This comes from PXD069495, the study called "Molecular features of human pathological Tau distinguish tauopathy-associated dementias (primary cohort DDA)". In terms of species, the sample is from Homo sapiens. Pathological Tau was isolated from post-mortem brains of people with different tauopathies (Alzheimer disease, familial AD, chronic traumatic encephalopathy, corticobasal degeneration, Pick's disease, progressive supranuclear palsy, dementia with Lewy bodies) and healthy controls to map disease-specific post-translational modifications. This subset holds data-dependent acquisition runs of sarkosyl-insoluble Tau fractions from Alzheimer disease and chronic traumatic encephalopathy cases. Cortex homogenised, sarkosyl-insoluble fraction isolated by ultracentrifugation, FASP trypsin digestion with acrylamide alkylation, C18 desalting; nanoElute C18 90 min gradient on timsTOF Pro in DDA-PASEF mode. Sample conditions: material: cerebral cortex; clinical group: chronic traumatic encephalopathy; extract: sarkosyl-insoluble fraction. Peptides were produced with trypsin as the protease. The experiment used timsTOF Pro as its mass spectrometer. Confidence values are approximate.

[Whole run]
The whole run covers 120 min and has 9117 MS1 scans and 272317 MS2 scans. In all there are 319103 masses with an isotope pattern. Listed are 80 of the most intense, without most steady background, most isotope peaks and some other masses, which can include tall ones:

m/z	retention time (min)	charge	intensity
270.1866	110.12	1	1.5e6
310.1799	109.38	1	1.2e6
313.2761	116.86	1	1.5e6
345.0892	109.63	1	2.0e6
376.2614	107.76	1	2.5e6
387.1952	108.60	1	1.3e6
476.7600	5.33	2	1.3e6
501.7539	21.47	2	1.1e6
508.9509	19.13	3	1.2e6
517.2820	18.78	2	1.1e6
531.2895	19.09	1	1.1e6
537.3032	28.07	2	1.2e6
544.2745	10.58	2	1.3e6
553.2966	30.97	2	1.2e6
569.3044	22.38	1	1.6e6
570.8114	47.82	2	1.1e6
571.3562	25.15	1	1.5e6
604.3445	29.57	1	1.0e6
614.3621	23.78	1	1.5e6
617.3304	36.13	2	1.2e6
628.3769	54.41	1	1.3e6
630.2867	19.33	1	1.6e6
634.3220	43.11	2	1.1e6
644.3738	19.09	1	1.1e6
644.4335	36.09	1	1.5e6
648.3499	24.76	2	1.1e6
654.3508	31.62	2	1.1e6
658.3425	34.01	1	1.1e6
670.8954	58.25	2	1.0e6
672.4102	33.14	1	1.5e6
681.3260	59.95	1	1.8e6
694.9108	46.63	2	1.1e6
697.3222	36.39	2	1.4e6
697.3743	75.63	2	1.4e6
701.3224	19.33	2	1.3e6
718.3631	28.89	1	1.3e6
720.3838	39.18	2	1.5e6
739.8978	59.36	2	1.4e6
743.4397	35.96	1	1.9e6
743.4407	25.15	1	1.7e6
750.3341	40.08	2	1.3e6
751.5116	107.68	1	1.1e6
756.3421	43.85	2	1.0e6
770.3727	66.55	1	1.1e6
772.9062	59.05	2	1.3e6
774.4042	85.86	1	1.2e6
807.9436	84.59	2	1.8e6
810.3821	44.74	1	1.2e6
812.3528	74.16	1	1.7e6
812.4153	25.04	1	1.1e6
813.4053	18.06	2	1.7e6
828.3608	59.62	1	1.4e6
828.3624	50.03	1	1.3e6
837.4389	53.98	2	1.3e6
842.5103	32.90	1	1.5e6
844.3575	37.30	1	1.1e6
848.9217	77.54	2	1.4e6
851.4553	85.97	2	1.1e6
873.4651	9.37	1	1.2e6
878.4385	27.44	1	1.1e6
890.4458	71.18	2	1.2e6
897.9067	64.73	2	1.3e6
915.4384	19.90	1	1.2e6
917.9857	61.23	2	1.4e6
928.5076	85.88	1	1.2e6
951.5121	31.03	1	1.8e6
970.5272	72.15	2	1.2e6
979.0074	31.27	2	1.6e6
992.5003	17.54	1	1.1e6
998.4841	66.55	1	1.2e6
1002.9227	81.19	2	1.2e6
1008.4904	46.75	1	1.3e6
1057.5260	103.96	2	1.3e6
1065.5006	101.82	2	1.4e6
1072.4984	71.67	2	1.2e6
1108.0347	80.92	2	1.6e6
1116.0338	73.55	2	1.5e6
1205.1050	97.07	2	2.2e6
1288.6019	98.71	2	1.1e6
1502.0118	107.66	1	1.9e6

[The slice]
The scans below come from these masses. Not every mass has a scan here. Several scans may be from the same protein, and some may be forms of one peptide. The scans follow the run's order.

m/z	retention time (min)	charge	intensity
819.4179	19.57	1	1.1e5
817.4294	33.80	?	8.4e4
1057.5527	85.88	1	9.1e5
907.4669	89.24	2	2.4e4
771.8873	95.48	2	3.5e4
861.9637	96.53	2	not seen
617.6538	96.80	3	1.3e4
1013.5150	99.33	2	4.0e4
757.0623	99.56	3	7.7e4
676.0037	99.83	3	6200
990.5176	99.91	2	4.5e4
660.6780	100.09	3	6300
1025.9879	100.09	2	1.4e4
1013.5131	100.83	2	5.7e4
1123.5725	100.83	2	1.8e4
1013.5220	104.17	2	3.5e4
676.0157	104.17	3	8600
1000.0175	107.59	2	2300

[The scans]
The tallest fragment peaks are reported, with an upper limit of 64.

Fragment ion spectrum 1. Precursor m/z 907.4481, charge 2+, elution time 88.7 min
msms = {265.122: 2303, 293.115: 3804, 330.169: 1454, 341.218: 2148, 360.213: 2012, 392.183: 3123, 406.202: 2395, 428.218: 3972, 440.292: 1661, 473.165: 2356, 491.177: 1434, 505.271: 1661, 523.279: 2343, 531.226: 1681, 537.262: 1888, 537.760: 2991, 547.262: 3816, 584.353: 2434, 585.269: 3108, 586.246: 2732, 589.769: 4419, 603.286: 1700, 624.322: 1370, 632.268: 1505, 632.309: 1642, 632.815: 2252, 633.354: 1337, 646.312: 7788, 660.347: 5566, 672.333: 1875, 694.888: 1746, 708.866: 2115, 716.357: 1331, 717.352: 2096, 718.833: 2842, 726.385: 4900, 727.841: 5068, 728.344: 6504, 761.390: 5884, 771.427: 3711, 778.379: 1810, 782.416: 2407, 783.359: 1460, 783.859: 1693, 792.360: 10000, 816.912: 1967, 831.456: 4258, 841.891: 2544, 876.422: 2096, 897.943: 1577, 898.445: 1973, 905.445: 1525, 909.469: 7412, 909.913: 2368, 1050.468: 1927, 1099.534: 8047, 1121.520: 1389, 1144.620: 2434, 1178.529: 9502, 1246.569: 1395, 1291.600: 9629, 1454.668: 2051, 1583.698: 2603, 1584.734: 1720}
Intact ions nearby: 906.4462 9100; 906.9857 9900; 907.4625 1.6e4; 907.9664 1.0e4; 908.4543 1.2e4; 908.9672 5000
Suggested sequence: DRFQLTDC(pam)QIYEVL
Chance of being right: 99%
Alternative assignments: none in contention
Protein: Dihydropyrimidinase-related protein 2 (DPYSL2, Q16555)
Identified fragments: YE internal (293.115); LTD internal (330.169); y3 (360.213); YEV internal (392.183); y4-H2O (505.271); y4 (523.279); DC(pam)QI internal (531.226); b4 (547.262); b9 2+ (589.769); b10 2+ (646.312); b5 (660.347); b11-H2O 2+ (718.833); b11 2+ (727.841); b11 2+ M+1 (728.344); b6 (761.390); b12-H2O 2+ (783.359); b12-NH3 2+ (783.859); b12 2+ (792.360); b13 2+ (841.891); b7 (876.422); precursor-H2O 2+ (898.445); b8 (1050.468); b9 (1178.529); b10 (1291.600); b11 (1454.668); b12 (1583.698)

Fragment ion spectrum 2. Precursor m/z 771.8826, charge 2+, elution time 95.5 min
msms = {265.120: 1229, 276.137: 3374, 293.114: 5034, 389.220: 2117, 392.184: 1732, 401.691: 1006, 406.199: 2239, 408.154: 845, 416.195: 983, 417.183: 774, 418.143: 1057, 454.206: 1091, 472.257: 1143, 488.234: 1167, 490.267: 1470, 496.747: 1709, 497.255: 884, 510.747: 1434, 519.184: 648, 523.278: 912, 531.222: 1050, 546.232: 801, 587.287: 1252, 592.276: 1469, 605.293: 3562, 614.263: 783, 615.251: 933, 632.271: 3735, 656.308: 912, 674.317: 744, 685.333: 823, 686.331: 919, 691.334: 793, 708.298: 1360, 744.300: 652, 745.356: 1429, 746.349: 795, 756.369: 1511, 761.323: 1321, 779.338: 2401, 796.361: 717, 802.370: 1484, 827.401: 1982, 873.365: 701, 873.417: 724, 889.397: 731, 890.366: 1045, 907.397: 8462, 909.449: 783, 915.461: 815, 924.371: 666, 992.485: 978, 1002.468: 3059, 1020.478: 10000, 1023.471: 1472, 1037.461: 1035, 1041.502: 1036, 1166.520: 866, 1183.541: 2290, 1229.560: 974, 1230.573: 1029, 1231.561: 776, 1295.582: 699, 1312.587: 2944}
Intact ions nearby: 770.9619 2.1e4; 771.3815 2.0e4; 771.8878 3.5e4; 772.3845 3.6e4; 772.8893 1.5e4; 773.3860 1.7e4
Against scan 1, the neutral mass is about 271.13 Da lighter. Shared peaks include scan 1's y4. Shifted by that mass: that scan's b4 to 276.137 (b2 here), b5 to 389.220 (b3 here), b6 to 490.267 (b4 here), b7 to 605.293 (b5 here), b8 to 779.338 (b6 here).
Suggested sequence: FQLTDC(pam)QIYEVL
Chance of being right: 90%
Alternative assignments: QFLTDC(pam)QIYEVL [5%]
Protein: Dihydropyrimidinase-related protein 2 (DPYSL2, Q16555)
Identified fragments for the leading candidate: YE-CO internal (265.120); b2 (276.137); YE internal (293.114); b3 (389.220); YEV internal (392.184); IYE internal (406.199); C(pam)QI internal (416.195); b4-H2O (472.257); b4 (490.267); TDC(pam)Q internal (519.184); y4 (523.278); DC(pam)QI internal (531.222); b5-H2O (587.287); b5 (605.293); b6-H2O (761.323); b6 (779.338); b7-H2O (889.397); b7-NH3 (890.366); b7 (907.397); a8 (992.485); b8-H2O (1002.468); b8 (1020.478); b9-NH3 (1166.520); b9 (1183.541); b10-NH3 (1295.582); b10 (1312.587)

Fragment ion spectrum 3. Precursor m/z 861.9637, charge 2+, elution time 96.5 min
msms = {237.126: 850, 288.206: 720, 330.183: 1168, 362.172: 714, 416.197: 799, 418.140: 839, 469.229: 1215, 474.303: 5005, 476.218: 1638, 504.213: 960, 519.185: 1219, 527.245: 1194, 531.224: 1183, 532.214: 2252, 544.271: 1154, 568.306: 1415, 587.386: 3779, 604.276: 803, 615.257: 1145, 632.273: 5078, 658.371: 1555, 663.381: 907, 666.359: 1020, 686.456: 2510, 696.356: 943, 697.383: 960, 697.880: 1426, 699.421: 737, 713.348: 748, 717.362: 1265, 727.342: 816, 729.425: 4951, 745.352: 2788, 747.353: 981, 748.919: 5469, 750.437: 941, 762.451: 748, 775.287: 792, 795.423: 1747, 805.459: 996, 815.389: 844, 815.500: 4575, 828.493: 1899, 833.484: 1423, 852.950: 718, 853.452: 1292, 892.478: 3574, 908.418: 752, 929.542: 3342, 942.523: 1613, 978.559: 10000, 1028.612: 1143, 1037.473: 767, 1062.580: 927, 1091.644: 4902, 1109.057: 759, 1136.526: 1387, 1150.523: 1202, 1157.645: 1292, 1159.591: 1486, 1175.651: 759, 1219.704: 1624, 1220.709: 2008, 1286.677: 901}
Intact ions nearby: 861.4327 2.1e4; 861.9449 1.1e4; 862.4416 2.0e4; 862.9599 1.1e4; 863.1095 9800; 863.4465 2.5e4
Suggested sequence: LTDC(pam)QIYEVLSVIR
Chance of being right: 99%
Alternative assignments: none in contention
Protein: Dihydropyrimidinase-related protein 2 (DPYSL2, Q16555)
Identified fragments: y2 (288.206); C(pam)QI internal (416.197); DC(pam)Q internal (418.140); y4 (474.303); a4 (476.218); b4 (504.213); TDC(pam)Q internal (519.185); DC(pam)QI internal (531.224); y5 (587.386); a5 (604.276); b5 (632.273); y6 (686.456); y11 2+ (697.383); y11 2+ M+1 (697.880); a6 (717.362); b6-H2O (727.342); b6 (745.352); y7 (815.500); precursor-H2O 2+ (852.950); precursor-NH3 2+ (853.452); b7 (908.418); y8 (978.559); b8 (1037.473); y9 (1091.644); b9 (1136.526); y10 (1219.704); y10 M+1 (1220.709)

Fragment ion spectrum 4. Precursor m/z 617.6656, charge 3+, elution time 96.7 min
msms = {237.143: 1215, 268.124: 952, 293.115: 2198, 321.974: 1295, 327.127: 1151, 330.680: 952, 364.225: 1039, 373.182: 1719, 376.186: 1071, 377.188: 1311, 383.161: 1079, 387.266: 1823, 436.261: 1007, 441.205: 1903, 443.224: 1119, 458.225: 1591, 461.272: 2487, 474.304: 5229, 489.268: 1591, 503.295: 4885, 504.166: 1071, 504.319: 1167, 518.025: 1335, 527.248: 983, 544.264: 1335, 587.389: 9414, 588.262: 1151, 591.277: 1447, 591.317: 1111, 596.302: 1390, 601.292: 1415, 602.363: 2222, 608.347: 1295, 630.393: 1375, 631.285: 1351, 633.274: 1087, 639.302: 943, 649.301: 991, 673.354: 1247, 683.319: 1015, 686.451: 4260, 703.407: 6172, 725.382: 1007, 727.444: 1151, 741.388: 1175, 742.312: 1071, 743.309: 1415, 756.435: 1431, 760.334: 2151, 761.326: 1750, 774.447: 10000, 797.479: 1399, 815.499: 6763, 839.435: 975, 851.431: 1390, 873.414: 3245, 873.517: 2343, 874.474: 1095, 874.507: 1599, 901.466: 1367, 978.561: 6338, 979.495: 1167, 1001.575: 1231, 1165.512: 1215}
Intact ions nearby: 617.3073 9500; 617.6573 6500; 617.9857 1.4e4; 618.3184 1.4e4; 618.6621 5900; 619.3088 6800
Compared with scan 3, this peptide measures about 128.06 Da heavier. Shared peaks include scan 3's y4, y5, y6, y7 and y8. Moved by the same mass: that scan's b5 to 760.334 (b6 here), b6 to 873.414 (b7 here), b8 to 1165.512 (b9 here).
Suggested sequence: QLTDC(pam)QIYEVLSVIR
Chance of being right: 99%
Alternative assignments: none in contention
Protein: Dihydropyrimidinase-related protein 2 (DPYSL2, Q16555)
Identified fragments: b4 (458.225); y4 (474.304); y5 (587.389); y6 (686.451); b6-H2O (742.312); b6-NH3 (743.309); b6 (760.334); y7 (815.499); b7 (873.414); y8 (978.561); b9 (1165.512)

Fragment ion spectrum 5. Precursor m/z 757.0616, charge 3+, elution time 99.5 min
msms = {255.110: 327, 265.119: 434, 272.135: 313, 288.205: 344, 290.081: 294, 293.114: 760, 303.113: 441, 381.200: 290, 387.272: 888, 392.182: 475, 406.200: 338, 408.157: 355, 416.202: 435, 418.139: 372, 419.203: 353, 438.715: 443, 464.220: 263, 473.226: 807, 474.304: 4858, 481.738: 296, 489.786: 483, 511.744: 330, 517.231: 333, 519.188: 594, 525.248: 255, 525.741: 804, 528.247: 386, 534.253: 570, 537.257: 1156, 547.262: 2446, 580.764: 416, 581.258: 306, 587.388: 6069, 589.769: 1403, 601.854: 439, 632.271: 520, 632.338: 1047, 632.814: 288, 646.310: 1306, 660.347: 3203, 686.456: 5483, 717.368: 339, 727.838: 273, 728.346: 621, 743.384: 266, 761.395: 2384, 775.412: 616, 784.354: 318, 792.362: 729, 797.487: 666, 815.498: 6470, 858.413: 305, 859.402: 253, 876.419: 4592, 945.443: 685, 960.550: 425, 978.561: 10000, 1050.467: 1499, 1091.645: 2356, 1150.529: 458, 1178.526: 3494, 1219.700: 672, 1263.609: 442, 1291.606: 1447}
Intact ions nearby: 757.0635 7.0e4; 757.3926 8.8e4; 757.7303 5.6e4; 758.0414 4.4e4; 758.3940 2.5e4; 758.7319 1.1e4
Against scan 4, this peptide measures about 418.19 Da heavier. Shared peaks include scan 4's y4, y5, y6, y7 and y8. Shifted by that mass: scan 4's b4 to 876.419 (b7 here), b6 to 1178.526 (b9 here), b7 to 1291.606 (b10 here).
Suggested sequence: DRFQLTDC(pam)QIYEVLSVIR
Chance of being right: 99%
Alternative assignments: none in contention
Protein: Dihydropyrimidinase-related protein 2 (DPYSL2, Q16555)
Identified fragments: b2-NH3 (255.110); YE-CO internal (265.119); b2 (272.135); y2 (288.205); DC(pam) internal (290.081); YE internal (293.114); C(pam)Q internal (303.113); b6 2+ (381.200); y3 (387.272); YEV internal (392.182); IYE internal (406.200); DC(pam)Q internal (418.139); b3 (419.203); b7 2+ (438.715); y4 (474.304); y8 2+ (489.786); TDC(pam)Q internal (519.188); b8 2+ (525.741); QIYE internal (534.253); b4 (547.262); b9-H2O 2+ (580.764); b9-NH3 2+ (581.258); y5 (587.388); b9 2+ (589.769); b10 2+ (646.310); b5 (660.347); y6 (686.456); b11 2+ (727.838); b6-H2O (743.384); b6 (761.395); b12 2+ (792.362); y7-H2O (797.487); y7 (815.498); b7-H2O (858.413); b7-NH3 (859.402); b7 (876.419); y8-H2O (960.550); y8 (978.561); b8 (1050.467); y9 (1091.645); a9 (1150.529); b9 (1178.526); y10 (1219.700); a10 (1263.609); b10 (1291.606)

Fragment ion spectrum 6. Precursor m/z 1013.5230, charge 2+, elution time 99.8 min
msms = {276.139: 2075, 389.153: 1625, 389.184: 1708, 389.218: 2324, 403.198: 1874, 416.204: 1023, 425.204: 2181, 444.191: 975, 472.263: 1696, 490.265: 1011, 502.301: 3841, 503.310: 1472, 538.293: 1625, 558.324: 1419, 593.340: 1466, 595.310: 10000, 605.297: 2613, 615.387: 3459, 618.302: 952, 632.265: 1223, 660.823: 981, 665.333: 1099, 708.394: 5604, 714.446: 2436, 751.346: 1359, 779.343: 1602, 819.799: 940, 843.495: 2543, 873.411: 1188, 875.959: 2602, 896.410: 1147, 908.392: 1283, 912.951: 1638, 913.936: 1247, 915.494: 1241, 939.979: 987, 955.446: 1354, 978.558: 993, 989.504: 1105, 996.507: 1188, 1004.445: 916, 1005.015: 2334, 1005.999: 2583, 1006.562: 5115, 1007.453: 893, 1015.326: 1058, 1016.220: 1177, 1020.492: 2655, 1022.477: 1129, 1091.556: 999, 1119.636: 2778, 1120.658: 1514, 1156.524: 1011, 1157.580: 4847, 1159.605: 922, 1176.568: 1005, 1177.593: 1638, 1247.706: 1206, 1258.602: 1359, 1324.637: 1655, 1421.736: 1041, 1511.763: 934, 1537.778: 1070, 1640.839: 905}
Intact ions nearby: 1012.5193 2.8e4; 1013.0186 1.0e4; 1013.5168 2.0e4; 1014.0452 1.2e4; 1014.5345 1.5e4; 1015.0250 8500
Relative to scan 2, the neutral mass is about 483.28 Da heavier. Shared peaks include scan 2's b2, b3, b4, b5, b6 and b8. Shifted by that mass: that scan's y4 to 1006.562 (y8 here).
Suggested sequence: FQLTDC(pam)QIYEVLS(fo)VIR
Chance of being right: 85%
Alternative assignments: none in contention
Protein: Dihydropyrimidinase-related protein 2 (DPYSL2, Q16555)
Identified fragments: b2 (276.139); b3 (389.218); b4-H2O (472.263); b4 (490.265); y4 (502.301); b5 (605.297); y5 (615.387); y6 (714.446); a6 (751.346); b6 (779.343); y7 (843.495); y14 2+ (875.959); y15 2+ (939.979); precursor-NH3 2+ (1005.015); y8 (1006.562); b8 (1020.492); y9 (1119.636); y10 (1247.706); y11 (1421.736)

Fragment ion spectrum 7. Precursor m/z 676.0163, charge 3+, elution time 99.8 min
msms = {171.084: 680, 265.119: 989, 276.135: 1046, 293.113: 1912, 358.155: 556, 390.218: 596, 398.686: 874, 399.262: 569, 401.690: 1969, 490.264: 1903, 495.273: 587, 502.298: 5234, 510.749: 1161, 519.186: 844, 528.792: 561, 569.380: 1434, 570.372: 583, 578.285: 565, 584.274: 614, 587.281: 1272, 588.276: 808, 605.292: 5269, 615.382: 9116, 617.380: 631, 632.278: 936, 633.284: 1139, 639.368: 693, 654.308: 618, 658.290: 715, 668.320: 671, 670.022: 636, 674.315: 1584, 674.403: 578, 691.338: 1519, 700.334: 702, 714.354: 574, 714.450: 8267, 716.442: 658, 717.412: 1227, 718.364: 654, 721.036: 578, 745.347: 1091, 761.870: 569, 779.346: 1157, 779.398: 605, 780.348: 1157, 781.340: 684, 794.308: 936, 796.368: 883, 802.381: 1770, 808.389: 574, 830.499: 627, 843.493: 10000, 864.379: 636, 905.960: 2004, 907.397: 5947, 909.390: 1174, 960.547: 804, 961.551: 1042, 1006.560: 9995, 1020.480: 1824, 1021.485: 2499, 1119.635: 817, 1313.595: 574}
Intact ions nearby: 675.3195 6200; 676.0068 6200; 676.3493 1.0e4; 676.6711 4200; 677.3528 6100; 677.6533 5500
The same neutral mass as scan 6, at another charge and at about the same time. The peaks in common include scan 6's b5, b8, y4, y5, y6, y7, y8 and y9.
Suggested sequence: FQLTDC(pam)QIYEVLS(fo)VIR
Chance of being right: 85%
Alternative assignments: none in contention
Protein: Dihydropyrimidinase-related protein 2 (DPYSL2, Q16555)
Identified fragments: YE-CO internal (265.119); b2 (276.135); YE internal (293.113); b4 (490.264); y8-NH3 2+ (495.273); y4 (502.298); TDC(pam)Q internal (519.186); b5-H2O (587.281); b5 (605.292); y5 (615.382); y6 (714.450); y7 (843.493); b7 (907.397); y8 (1006.560); b8 (1020.480); y9 (1119.635)

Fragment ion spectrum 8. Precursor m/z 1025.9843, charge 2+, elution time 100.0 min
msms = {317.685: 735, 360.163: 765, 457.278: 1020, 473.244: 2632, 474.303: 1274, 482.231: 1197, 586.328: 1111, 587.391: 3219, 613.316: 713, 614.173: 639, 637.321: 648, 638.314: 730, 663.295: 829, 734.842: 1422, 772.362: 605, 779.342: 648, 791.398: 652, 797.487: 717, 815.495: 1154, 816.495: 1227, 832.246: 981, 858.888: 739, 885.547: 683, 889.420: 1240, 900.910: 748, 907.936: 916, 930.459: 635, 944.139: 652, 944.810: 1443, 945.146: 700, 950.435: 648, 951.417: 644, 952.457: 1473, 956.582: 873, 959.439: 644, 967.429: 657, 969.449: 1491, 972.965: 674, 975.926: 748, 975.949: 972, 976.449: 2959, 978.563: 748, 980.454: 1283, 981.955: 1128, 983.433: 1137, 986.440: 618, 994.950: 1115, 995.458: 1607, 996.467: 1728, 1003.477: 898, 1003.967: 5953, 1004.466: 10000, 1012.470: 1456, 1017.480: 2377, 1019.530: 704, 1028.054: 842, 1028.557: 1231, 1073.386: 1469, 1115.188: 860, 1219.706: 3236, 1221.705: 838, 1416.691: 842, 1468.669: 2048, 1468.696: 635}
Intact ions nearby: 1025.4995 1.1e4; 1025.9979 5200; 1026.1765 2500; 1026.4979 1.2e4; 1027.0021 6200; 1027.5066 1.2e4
Suggested sequence: FQLTDC(pam)QIYEVLSVIR plus an iron(III) ion in place of three protons (+52.911 Da), site not determined
Chance of being right: 40%
Alternative assignments: none in contention
Protein: Dihydropyrimidinase-related protein 2 (DPYSL2, Q16555), if the peptide is right
Identified fragments: y4-NH3 (457.278); b4-NH3 (473.244); y4 (474.303); y5 (587.391); y7-H2O (797.487); y7 (815.495); b6 (832.246); y15 2+ (952.457); y8 (978.563); precursor-NH3 2+ (1017.480); b8 (1073.386); y10 (1219.706)

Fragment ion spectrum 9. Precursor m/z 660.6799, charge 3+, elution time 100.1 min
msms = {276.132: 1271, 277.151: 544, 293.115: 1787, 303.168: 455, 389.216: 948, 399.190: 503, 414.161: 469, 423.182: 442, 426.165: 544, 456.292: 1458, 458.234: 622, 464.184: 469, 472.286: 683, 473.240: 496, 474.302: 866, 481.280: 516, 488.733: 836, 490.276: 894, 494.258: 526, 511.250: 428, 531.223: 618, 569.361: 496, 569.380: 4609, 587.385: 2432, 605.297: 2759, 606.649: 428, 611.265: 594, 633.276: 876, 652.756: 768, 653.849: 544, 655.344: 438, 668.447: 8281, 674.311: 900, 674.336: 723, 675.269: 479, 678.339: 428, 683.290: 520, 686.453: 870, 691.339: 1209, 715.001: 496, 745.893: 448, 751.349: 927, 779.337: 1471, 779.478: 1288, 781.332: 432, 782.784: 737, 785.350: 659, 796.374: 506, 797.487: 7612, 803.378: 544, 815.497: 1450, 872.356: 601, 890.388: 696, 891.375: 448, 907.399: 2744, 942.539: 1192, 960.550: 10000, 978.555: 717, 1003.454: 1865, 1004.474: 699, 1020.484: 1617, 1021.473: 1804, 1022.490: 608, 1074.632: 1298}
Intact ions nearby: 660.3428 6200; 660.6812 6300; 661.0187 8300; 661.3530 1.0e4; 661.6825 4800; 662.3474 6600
Suggested sequence: unknown

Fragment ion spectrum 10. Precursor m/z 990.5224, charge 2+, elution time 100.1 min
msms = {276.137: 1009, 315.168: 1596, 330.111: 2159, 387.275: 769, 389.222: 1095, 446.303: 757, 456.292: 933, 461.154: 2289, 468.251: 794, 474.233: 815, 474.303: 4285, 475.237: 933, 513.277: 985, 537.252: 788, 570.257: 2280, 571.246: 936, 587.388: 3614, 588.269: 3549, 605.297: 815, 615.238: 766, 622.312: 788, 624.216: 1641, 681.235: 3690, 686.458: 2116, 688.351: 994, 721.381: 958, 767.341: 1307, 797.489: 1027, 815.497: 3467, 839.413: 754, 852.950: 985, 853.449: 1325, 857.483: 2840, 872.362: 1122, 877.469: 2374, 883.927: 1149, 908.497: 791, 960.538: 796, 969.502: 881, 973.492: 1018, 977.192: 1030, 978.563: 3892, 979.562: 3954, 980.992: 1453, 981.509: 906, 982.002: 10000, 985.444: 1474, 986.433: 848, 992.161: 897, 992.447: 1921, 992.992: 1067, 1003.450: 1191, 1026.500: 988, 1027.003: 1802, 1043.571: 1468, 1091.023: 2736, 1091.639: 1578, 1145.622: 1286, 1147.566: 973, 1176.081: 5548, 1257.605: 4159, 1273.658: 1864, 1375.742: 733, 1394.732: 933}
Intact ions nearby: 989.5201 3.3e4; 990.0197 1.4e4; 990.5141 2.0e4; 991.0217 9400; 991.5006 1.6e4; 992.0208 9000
Suggested sequence: FQLT(-h2o)DC(pam)QIYEVLSVIR
Chance of being right: 45%
Alternative assignments: FQLTD(-h2o)C(pam)QIYEVLSVIR [30%]
Protein: Dihydropyrimidinase-related protein 2 (DPYSL2, Q16555), if the peptide is right
Identified fragments for the leading candidate: b2 (276.137); y3 (387.275); b3 (389.222); y4-H2O (456.292); y4 (474.303); b5-NH3 (570.257); y5 (587.388); y6 (686.458); y7-H2O (797.489); y7 (815.497); y14 2+ (852.950); y14 2+ M+1 (853.449); b7-NH3 (872.362); y8-H2O (960.538); y8 (978.563); y8 M+1 (979.562); precursor-H2O 2+ (981.509); precursor-NH3 2+ (982.002); b8-NH3 (985.444); y9 (1091.639); y11-H2O (1375.742)

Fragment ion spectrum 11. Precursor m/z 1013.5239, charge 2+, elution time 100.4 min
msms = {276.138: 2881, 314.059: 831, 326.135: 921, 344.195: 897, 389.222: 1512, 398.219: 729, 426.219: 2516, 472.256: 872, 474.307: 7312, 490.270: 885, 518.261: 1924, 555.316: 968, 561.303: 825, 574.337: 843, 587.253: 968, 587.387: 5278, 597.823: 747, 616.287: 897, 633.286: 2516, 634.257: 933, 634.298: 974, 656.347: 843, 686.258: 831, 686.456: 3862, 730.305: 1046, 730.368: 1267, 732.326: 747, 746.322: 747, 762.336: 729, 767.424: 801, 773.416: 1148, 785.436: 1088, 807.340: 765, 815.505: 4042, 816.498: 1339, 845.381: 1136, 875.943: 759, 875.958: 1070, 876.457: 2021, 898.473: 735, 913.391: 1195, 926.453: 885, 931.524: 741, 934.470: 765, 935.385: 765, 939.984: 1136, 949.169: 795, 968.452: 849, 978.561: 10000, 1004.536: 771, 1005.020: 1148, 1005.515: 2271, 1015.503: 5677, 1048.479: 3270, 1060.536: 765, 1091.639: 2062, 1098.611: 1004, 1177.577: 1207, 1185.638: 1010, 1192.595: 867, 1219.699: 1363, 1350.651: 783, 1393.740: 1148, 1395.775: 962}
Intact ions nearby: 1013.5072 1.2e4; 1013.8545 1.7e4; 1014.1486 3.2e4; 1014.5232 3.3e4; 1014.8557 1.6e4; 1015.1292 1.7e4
Same precursor as scan 6. A modification may sit on another residue here, which would move the fragments between the two sites. Shared peaks include that scan's b2, b3, y14 2+ and y15 2+.
Suggested sequence: FQLT(fo)DC(pam)QIYEVLSVIR
Chance of being right: 80%
Alternative assignments: none in contention
Protein: Dihydropyrimidinase-related protein 2 (DPYSL2, Q16555), if the peptide is right
Identified fragments: b2 (276.138); b3 (389.222); y4 (474.307); b4 (518.261); y5 (587.387); b5 (633.286); y6 (686.456); b6 (807.340); y7 (815.505); y14 2+ (875.958); y14 2+ M+1 (876.457); b7 (935.385); y15 2+ (939.984); y8 (978.561); precursor-NH3 2+ (1005.020); precursor-NH3 2+ M+1 (1005.515); b8 (1048.479); y9 (1091.639); y10 (1219.699); y11 (1393.740)

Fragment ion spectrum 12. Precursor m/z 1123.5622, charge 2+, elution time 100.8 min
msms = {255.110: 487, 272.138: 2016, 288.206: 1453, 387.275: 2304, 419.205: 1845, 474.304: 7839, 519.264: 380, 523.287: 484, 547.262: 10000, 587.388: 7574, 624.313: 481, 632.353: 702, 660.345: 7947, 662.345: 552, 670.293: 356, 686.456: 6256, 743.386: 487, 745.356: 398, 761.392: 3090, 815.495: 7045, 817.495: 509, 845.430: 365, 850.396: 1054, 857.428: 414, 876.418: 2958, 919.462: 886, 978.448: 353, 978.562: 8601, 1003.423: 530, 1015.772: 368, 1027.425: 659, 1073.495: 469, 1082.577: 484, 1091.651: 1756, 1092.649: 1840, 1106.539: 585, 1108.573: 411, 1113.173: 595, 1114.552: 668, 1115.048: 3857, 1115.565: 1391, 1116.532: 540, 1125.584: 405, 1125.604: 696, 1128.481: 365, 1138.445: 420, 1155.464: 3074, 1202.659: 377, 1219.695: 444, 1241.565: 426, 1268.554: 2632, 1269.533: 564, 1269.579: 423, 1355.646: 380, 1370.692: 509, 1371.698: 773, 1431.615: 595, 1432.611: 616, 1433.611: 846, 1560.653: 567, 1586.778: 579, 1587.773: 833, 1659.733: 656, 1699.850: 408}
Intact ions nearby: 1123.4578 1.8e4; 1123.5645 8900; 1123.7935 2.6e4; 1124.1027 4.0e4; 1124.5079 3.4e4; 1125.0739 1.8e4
Relative to scan 5, this peptide measures about 23.05 Da lighter. The peaks in common include that scan's y3, y4, y5, y6, y7, y8, y9 and y10. Moved by the same mass: scan 5's b8 to 1027.425, b9 to 1155.464, b10 to 1268.554.
Suggested sequence: DRFQLTDC(triox)QIYEVLSVIR
Chance of being right: 90%
Alternative assignments: none in contention
Protein: Dihydropyrimidinase-related protein 2 (DPYSL2, Q16555)
Identified fragments: b2-NH3 (255.110); b2 (272.138); y2 (288.206); y3 (387.275); b3 (419.205); y4 (474.304); a4 (519.264); b4 (547.262); y5 (587.388); a5 (632.353); b5 (660.345); y6 (686.456); b6-H2O (743.386); b6 (761.392); y7 (815.495); b7 (876.418); y8 (978.562); b8 (1027.425); y9 (1091.651); y9 M+1 (1092.649); precursor-H2O 2+ (1114.552); precursor-NH3 2+ (1115.048); b9-NH3 (1138.445); b9 (1155.464); y10-NH3 (1202.659); y10 (1219.695); b10 (1268.554); y11 (1370.692); y11 M+1 (1371.698); b11 (1431.615); b11 M+1 (1432.611); b11 M+2 (1433.611); b12 (1560.653); y13 (1586.778); y13 M+1 (1587.773); b13 (1659.733); y14 (1699.850)

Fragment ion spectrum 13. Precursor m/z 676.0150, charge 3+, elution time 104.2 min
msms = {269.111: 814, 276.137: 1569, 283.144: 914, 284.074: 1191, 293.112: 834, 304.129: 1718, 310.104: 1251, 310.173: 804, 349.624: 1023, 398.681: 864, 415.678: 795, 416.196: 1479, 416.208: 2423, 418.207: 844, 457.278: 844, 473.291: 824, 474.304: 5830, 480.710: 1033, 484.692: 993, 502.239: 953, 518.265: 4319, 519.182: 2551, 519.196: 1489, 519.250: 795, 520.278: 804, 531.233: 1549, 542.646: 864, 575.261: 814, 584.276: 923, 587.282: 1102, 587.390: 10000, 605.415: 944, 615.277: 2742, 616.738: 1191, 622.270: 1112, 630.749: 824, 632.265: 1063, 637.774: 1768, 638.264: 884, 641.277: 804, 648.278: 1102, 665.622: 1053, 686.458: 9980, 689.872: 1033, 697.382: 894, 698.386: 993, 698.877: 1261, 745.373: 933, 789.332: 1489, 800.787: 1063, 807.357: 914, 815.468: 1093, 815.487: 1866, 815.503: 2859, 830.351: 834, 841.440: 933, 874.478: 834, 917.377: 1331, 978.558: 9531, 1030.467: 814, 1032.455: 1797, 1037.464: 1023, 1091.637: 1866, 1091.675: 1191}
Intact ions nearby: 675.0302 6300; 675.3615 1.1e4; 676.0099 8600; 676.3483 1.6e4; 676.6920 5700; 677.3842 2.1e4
Relative to scan 4, the neutral mass is about 175.05 Da heavier. Shared peaks include scan 4's y4, y5, y6, y7 and y8.
Suggested sequence: (fo)-FQLTDC(pam)QIYEVLSVIR
Chance of being right: 75%
Alternative assignments: FQLT(fo)DC(pam)QIYEVLSVIR [5%]
Protein: Dihydropyrimidinase-related protein 2 (DPYSL2, Q16555)
Identified fragments for the leading candidate: a2 (276.137); YE internal (293.112); b2 (304.129); C(pam)QI internal (416.196); y4-NH3 (457.278); y4 (474.304); b4 (518.265); y5 (587.390); b5-H2O (615.277); y6 (686.458); y11 2+ (697.382); b6-H2O (789.332); y7 (815.503); b7-H2O (917.377); y8 (978.558); b8-H2O (1030.467); y9 (1091.637)

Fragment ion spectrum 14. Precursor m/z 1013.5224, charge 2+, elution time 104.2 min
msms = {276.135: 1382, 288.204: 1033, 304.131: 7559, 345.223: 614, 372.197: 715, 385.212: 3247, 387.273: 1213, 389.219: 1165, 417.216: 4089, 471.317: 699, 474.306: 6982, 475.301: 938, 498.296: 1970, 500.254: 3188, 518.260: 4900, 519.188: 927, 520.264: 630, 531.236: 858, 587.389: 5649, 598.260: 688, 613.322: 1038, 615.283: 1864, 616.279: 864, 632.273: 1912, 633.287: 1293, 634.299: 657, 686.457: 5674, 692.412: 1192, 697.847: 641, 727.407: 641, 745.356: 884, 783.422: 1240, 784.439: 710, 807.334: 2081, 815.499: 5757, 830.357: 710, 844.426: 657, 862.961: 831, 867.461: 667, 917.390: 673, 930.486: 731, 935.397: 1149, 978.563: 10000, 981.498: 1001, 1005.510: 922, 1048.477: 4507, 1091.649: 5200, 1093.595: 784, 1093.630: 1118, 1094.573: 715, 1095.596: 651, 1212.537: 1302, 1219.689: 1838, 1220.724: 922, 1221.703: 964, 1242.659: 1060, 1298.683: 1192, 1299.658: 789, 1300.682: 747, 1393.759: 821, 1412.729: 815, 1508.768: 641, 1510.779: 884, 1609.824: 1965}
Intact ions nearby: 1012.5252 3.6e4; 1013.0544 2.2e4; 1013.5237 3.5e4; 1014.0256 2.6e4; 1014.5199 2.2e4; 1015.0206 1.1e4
Against scan 4, this peptide measures about 175.06 Da heavier. The peaks in common include scan 4's y4, y5, y6, y7 and y8. Moved by the same mass: scan 4's b4 to 633.287 (b5 here), b6 to 935.397 (b7 here), b7 to 1048.477 (b8 here).
Suggested sequence: (fo)-FQLTDC(pam)QIYEVLSVIR
Chance of being right: 90%
Alternative assignments: none in contention
Protein: Dihydropyrimidinase-related protein 2 (DPYSL2, Q16555)
Identified fragments: a2 (276.135); y2 (288.204); b2 (304.131); y3 (387.273); a3 (389.219); b3 (417.216); y4 (474.306); b4-H2O (500.254); b4 (518.260); TDC(pam)Q internal (519.188); y5 (587.389); b5-H2O (615.283); b5 (633.287); y6 (686.457); b6 (807.334); y7 (815.499); b7-H2O (917.390); b7 (935.397); y8 (978.563); b8 (1048.477); y9 (1091.649); y10 (1219.689); y11 (1393.759); y12 (1508.768); y13 (1609.824)

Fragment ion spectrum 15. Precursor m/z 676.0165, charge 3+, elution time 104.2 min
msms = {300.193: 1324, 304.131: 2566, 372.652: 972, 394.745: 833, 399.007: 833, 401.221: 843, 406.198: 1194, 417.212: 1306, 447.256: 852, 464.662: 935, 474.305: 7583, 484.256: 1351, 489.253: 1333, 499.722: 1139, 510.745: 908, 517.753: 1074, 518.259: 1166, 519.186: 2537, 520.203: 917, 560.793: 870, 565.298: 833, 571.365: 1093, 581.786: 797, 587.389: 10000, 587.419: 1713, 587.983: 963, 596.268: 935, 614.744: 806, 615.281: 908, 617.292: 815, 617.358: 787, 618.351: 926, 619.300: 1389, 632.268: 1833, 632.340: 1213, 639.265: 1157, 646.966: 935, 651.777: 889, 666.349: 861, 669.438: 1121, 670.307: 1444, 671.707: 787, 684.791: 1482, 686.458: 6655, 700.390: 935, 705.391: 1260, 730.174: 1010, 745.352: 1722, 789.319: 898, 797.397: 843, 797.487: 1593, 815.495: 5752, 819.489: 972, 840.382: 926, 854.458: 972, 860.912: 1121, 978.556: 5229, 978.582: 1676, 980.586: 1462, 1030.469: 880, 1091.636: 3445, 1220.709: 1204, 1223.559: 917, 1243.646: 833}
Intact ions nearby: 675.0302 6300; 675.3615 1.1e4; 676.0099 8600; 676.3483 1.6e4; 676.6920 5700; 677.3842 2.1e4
The same neutral mass as scan 14, at another charge and at about the same time. Recurring here: scan 14's b3, b4, y4, y5, y6, y7, y8 and y9.
Suggested sequence: (fo)-FQLTDC(pam)QIYEVLSVIR
Chance of being right: 85%
Alternative assignments: none in contention
Protein: Dihydropyrimidinase-related protein 2 (DPYSL2, Q16555)
Identified fragments: VLS internal (300.193); b2 (304.131); IYE internal (406.198); b3 (417.212); y4 (474.305); b4 (518.259); TDC(pam)Q internal (519.186); y5 (587.389); b5-H2O (615.281); y6-NH3 (669.438); y6 (686.458); b6-H2O (789.319); y7-H2O (797.487); y7 (815.495); y8 (978.556); b8-H2O (1030.469); y9 (1091.636)

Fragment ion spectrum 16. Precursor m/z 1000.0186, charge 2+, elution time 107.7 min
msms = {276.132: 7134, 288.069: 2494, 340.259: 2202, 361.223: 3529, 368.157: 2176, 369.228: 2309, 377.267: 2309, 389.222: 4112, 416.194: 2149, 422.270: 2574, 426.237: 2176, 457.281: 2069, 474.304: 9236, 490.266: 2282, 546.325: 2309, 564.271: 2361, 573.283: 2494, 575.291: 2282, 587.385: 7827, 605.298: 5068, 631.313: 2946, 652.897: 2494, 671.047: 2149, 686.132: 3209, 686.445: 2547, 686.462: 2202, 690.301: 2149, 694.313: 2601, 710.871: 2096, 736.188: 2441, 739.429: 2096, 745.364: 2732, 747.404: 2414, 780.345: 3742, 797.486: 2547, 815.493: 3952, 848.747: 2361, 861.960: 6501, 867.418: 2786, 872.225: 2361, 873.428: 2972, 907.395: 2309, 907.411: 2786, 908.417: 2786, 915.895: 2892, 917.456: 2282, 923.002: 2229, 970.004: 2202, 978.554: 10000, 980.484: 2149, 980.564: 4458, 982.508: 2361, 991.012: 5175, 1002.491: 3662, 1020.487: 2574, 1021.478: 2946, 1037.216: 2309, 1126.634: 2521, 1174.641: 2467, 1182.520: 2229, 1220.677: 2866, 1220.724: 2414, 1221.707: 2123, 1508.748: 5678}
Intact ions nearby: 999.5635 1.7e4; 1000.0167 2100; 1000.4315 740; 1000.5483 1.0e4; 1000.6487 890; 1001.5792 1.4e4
Suggested sequence: FQLTDC(pam)QIYEVLSVIR as its M+1 isotope
Chance of being right: 80%
Alternative assignments: FQLTDC(pam)Q(deam)IYEVLSVIR [5%]
Protein: Dihydropyrimidinase-related protein 2 (DPYSL2, Q16555)
Identified fragments for the leading candidate: b2 (276.132); a3 (361.223); b3 (389.222); C(pam)QI internal (416.194); y4-NH3 (457.281); y4 (474.304); b4 (490.266); y9 2+ (546.325); y5 (587.385); b5 (605.298); y6 (686.462); y7-H2O (797.486); y7 (815.493); y14 2+ (861.960); b7 (907.395); y15-NH3 2+ (917.456); y8 (978.554); precursor-NH3 2+ (991.012); b8-H2O (1002.491); b8 (1020.487); y12 (1508.748)

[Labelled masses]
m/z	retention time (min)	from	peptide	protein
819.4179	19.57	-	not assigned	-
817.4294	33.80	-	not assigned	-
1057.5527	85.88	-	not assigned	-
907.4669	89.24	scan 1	DRFQLTDC(pam)QIYEVL	DPYSL2
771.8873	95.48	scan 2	FQLTDC(pam)QIYEVL	DPYSL2
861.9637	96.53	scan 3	LTDC(pam)QIYEVLSVIR	DPYSL2
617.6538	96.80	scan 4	QLTDC(pam)QIYEVLSVIR	DPYSL2
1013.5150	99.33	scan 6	FQLTDC(pam)QIYEVLS(fo)VIR	DPYSL2
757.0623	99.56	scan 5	DRFQLTDC(pam)QIYEVLSVIR	DPYSL2
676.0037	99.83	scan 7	FQLTDC(pam)QIYEVLS(fo)VIR	DPYSL2
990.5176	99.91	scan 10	FQLT(-h2o)DC(pam)QIYEVLSVIR (only a guess)	DPYSL2, if the peptide is right
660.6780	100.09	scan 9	not assigned	-
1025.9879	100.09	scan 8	FQLTDC(pam)QIYEVLSVIR with an iron(III) ion in place of three protons (+52.911 Da); the site is not settled (only a guess)	DPYSL2, if the peptide is right
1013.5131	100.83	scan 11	FQLT(fo)DC(pam)QIYEVLSVIR (uncertain)	DPYSL2, if the peptide is right
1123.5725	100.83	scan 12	DRFQLTDC(triox)QIYEVLSVIR	DPYSL2
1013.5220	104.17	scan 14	(fo)-FQLTDC(pam)QIYEVLSVIR	DPYSL2
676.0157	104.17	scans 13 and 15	(fo)-FQLTDC(pam)QIYEVLSVIR	DPYSL2
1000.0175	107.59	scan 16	FQLTDC(pam)QIYEVLSVIR as its M+1 isotope (uncertain)	DPYSL2

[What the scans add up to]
- Scans 1, 2, 3, 4, 5, 6, 7, 12, 13, 14, 15 and 16: 6 peptides of Dihydropyrimidinase-related protein 2 (DPYSL2, Q16555). These scans cover residues 172-189 of its 572 residues. Scans 8, 10 and 11 may belong here too.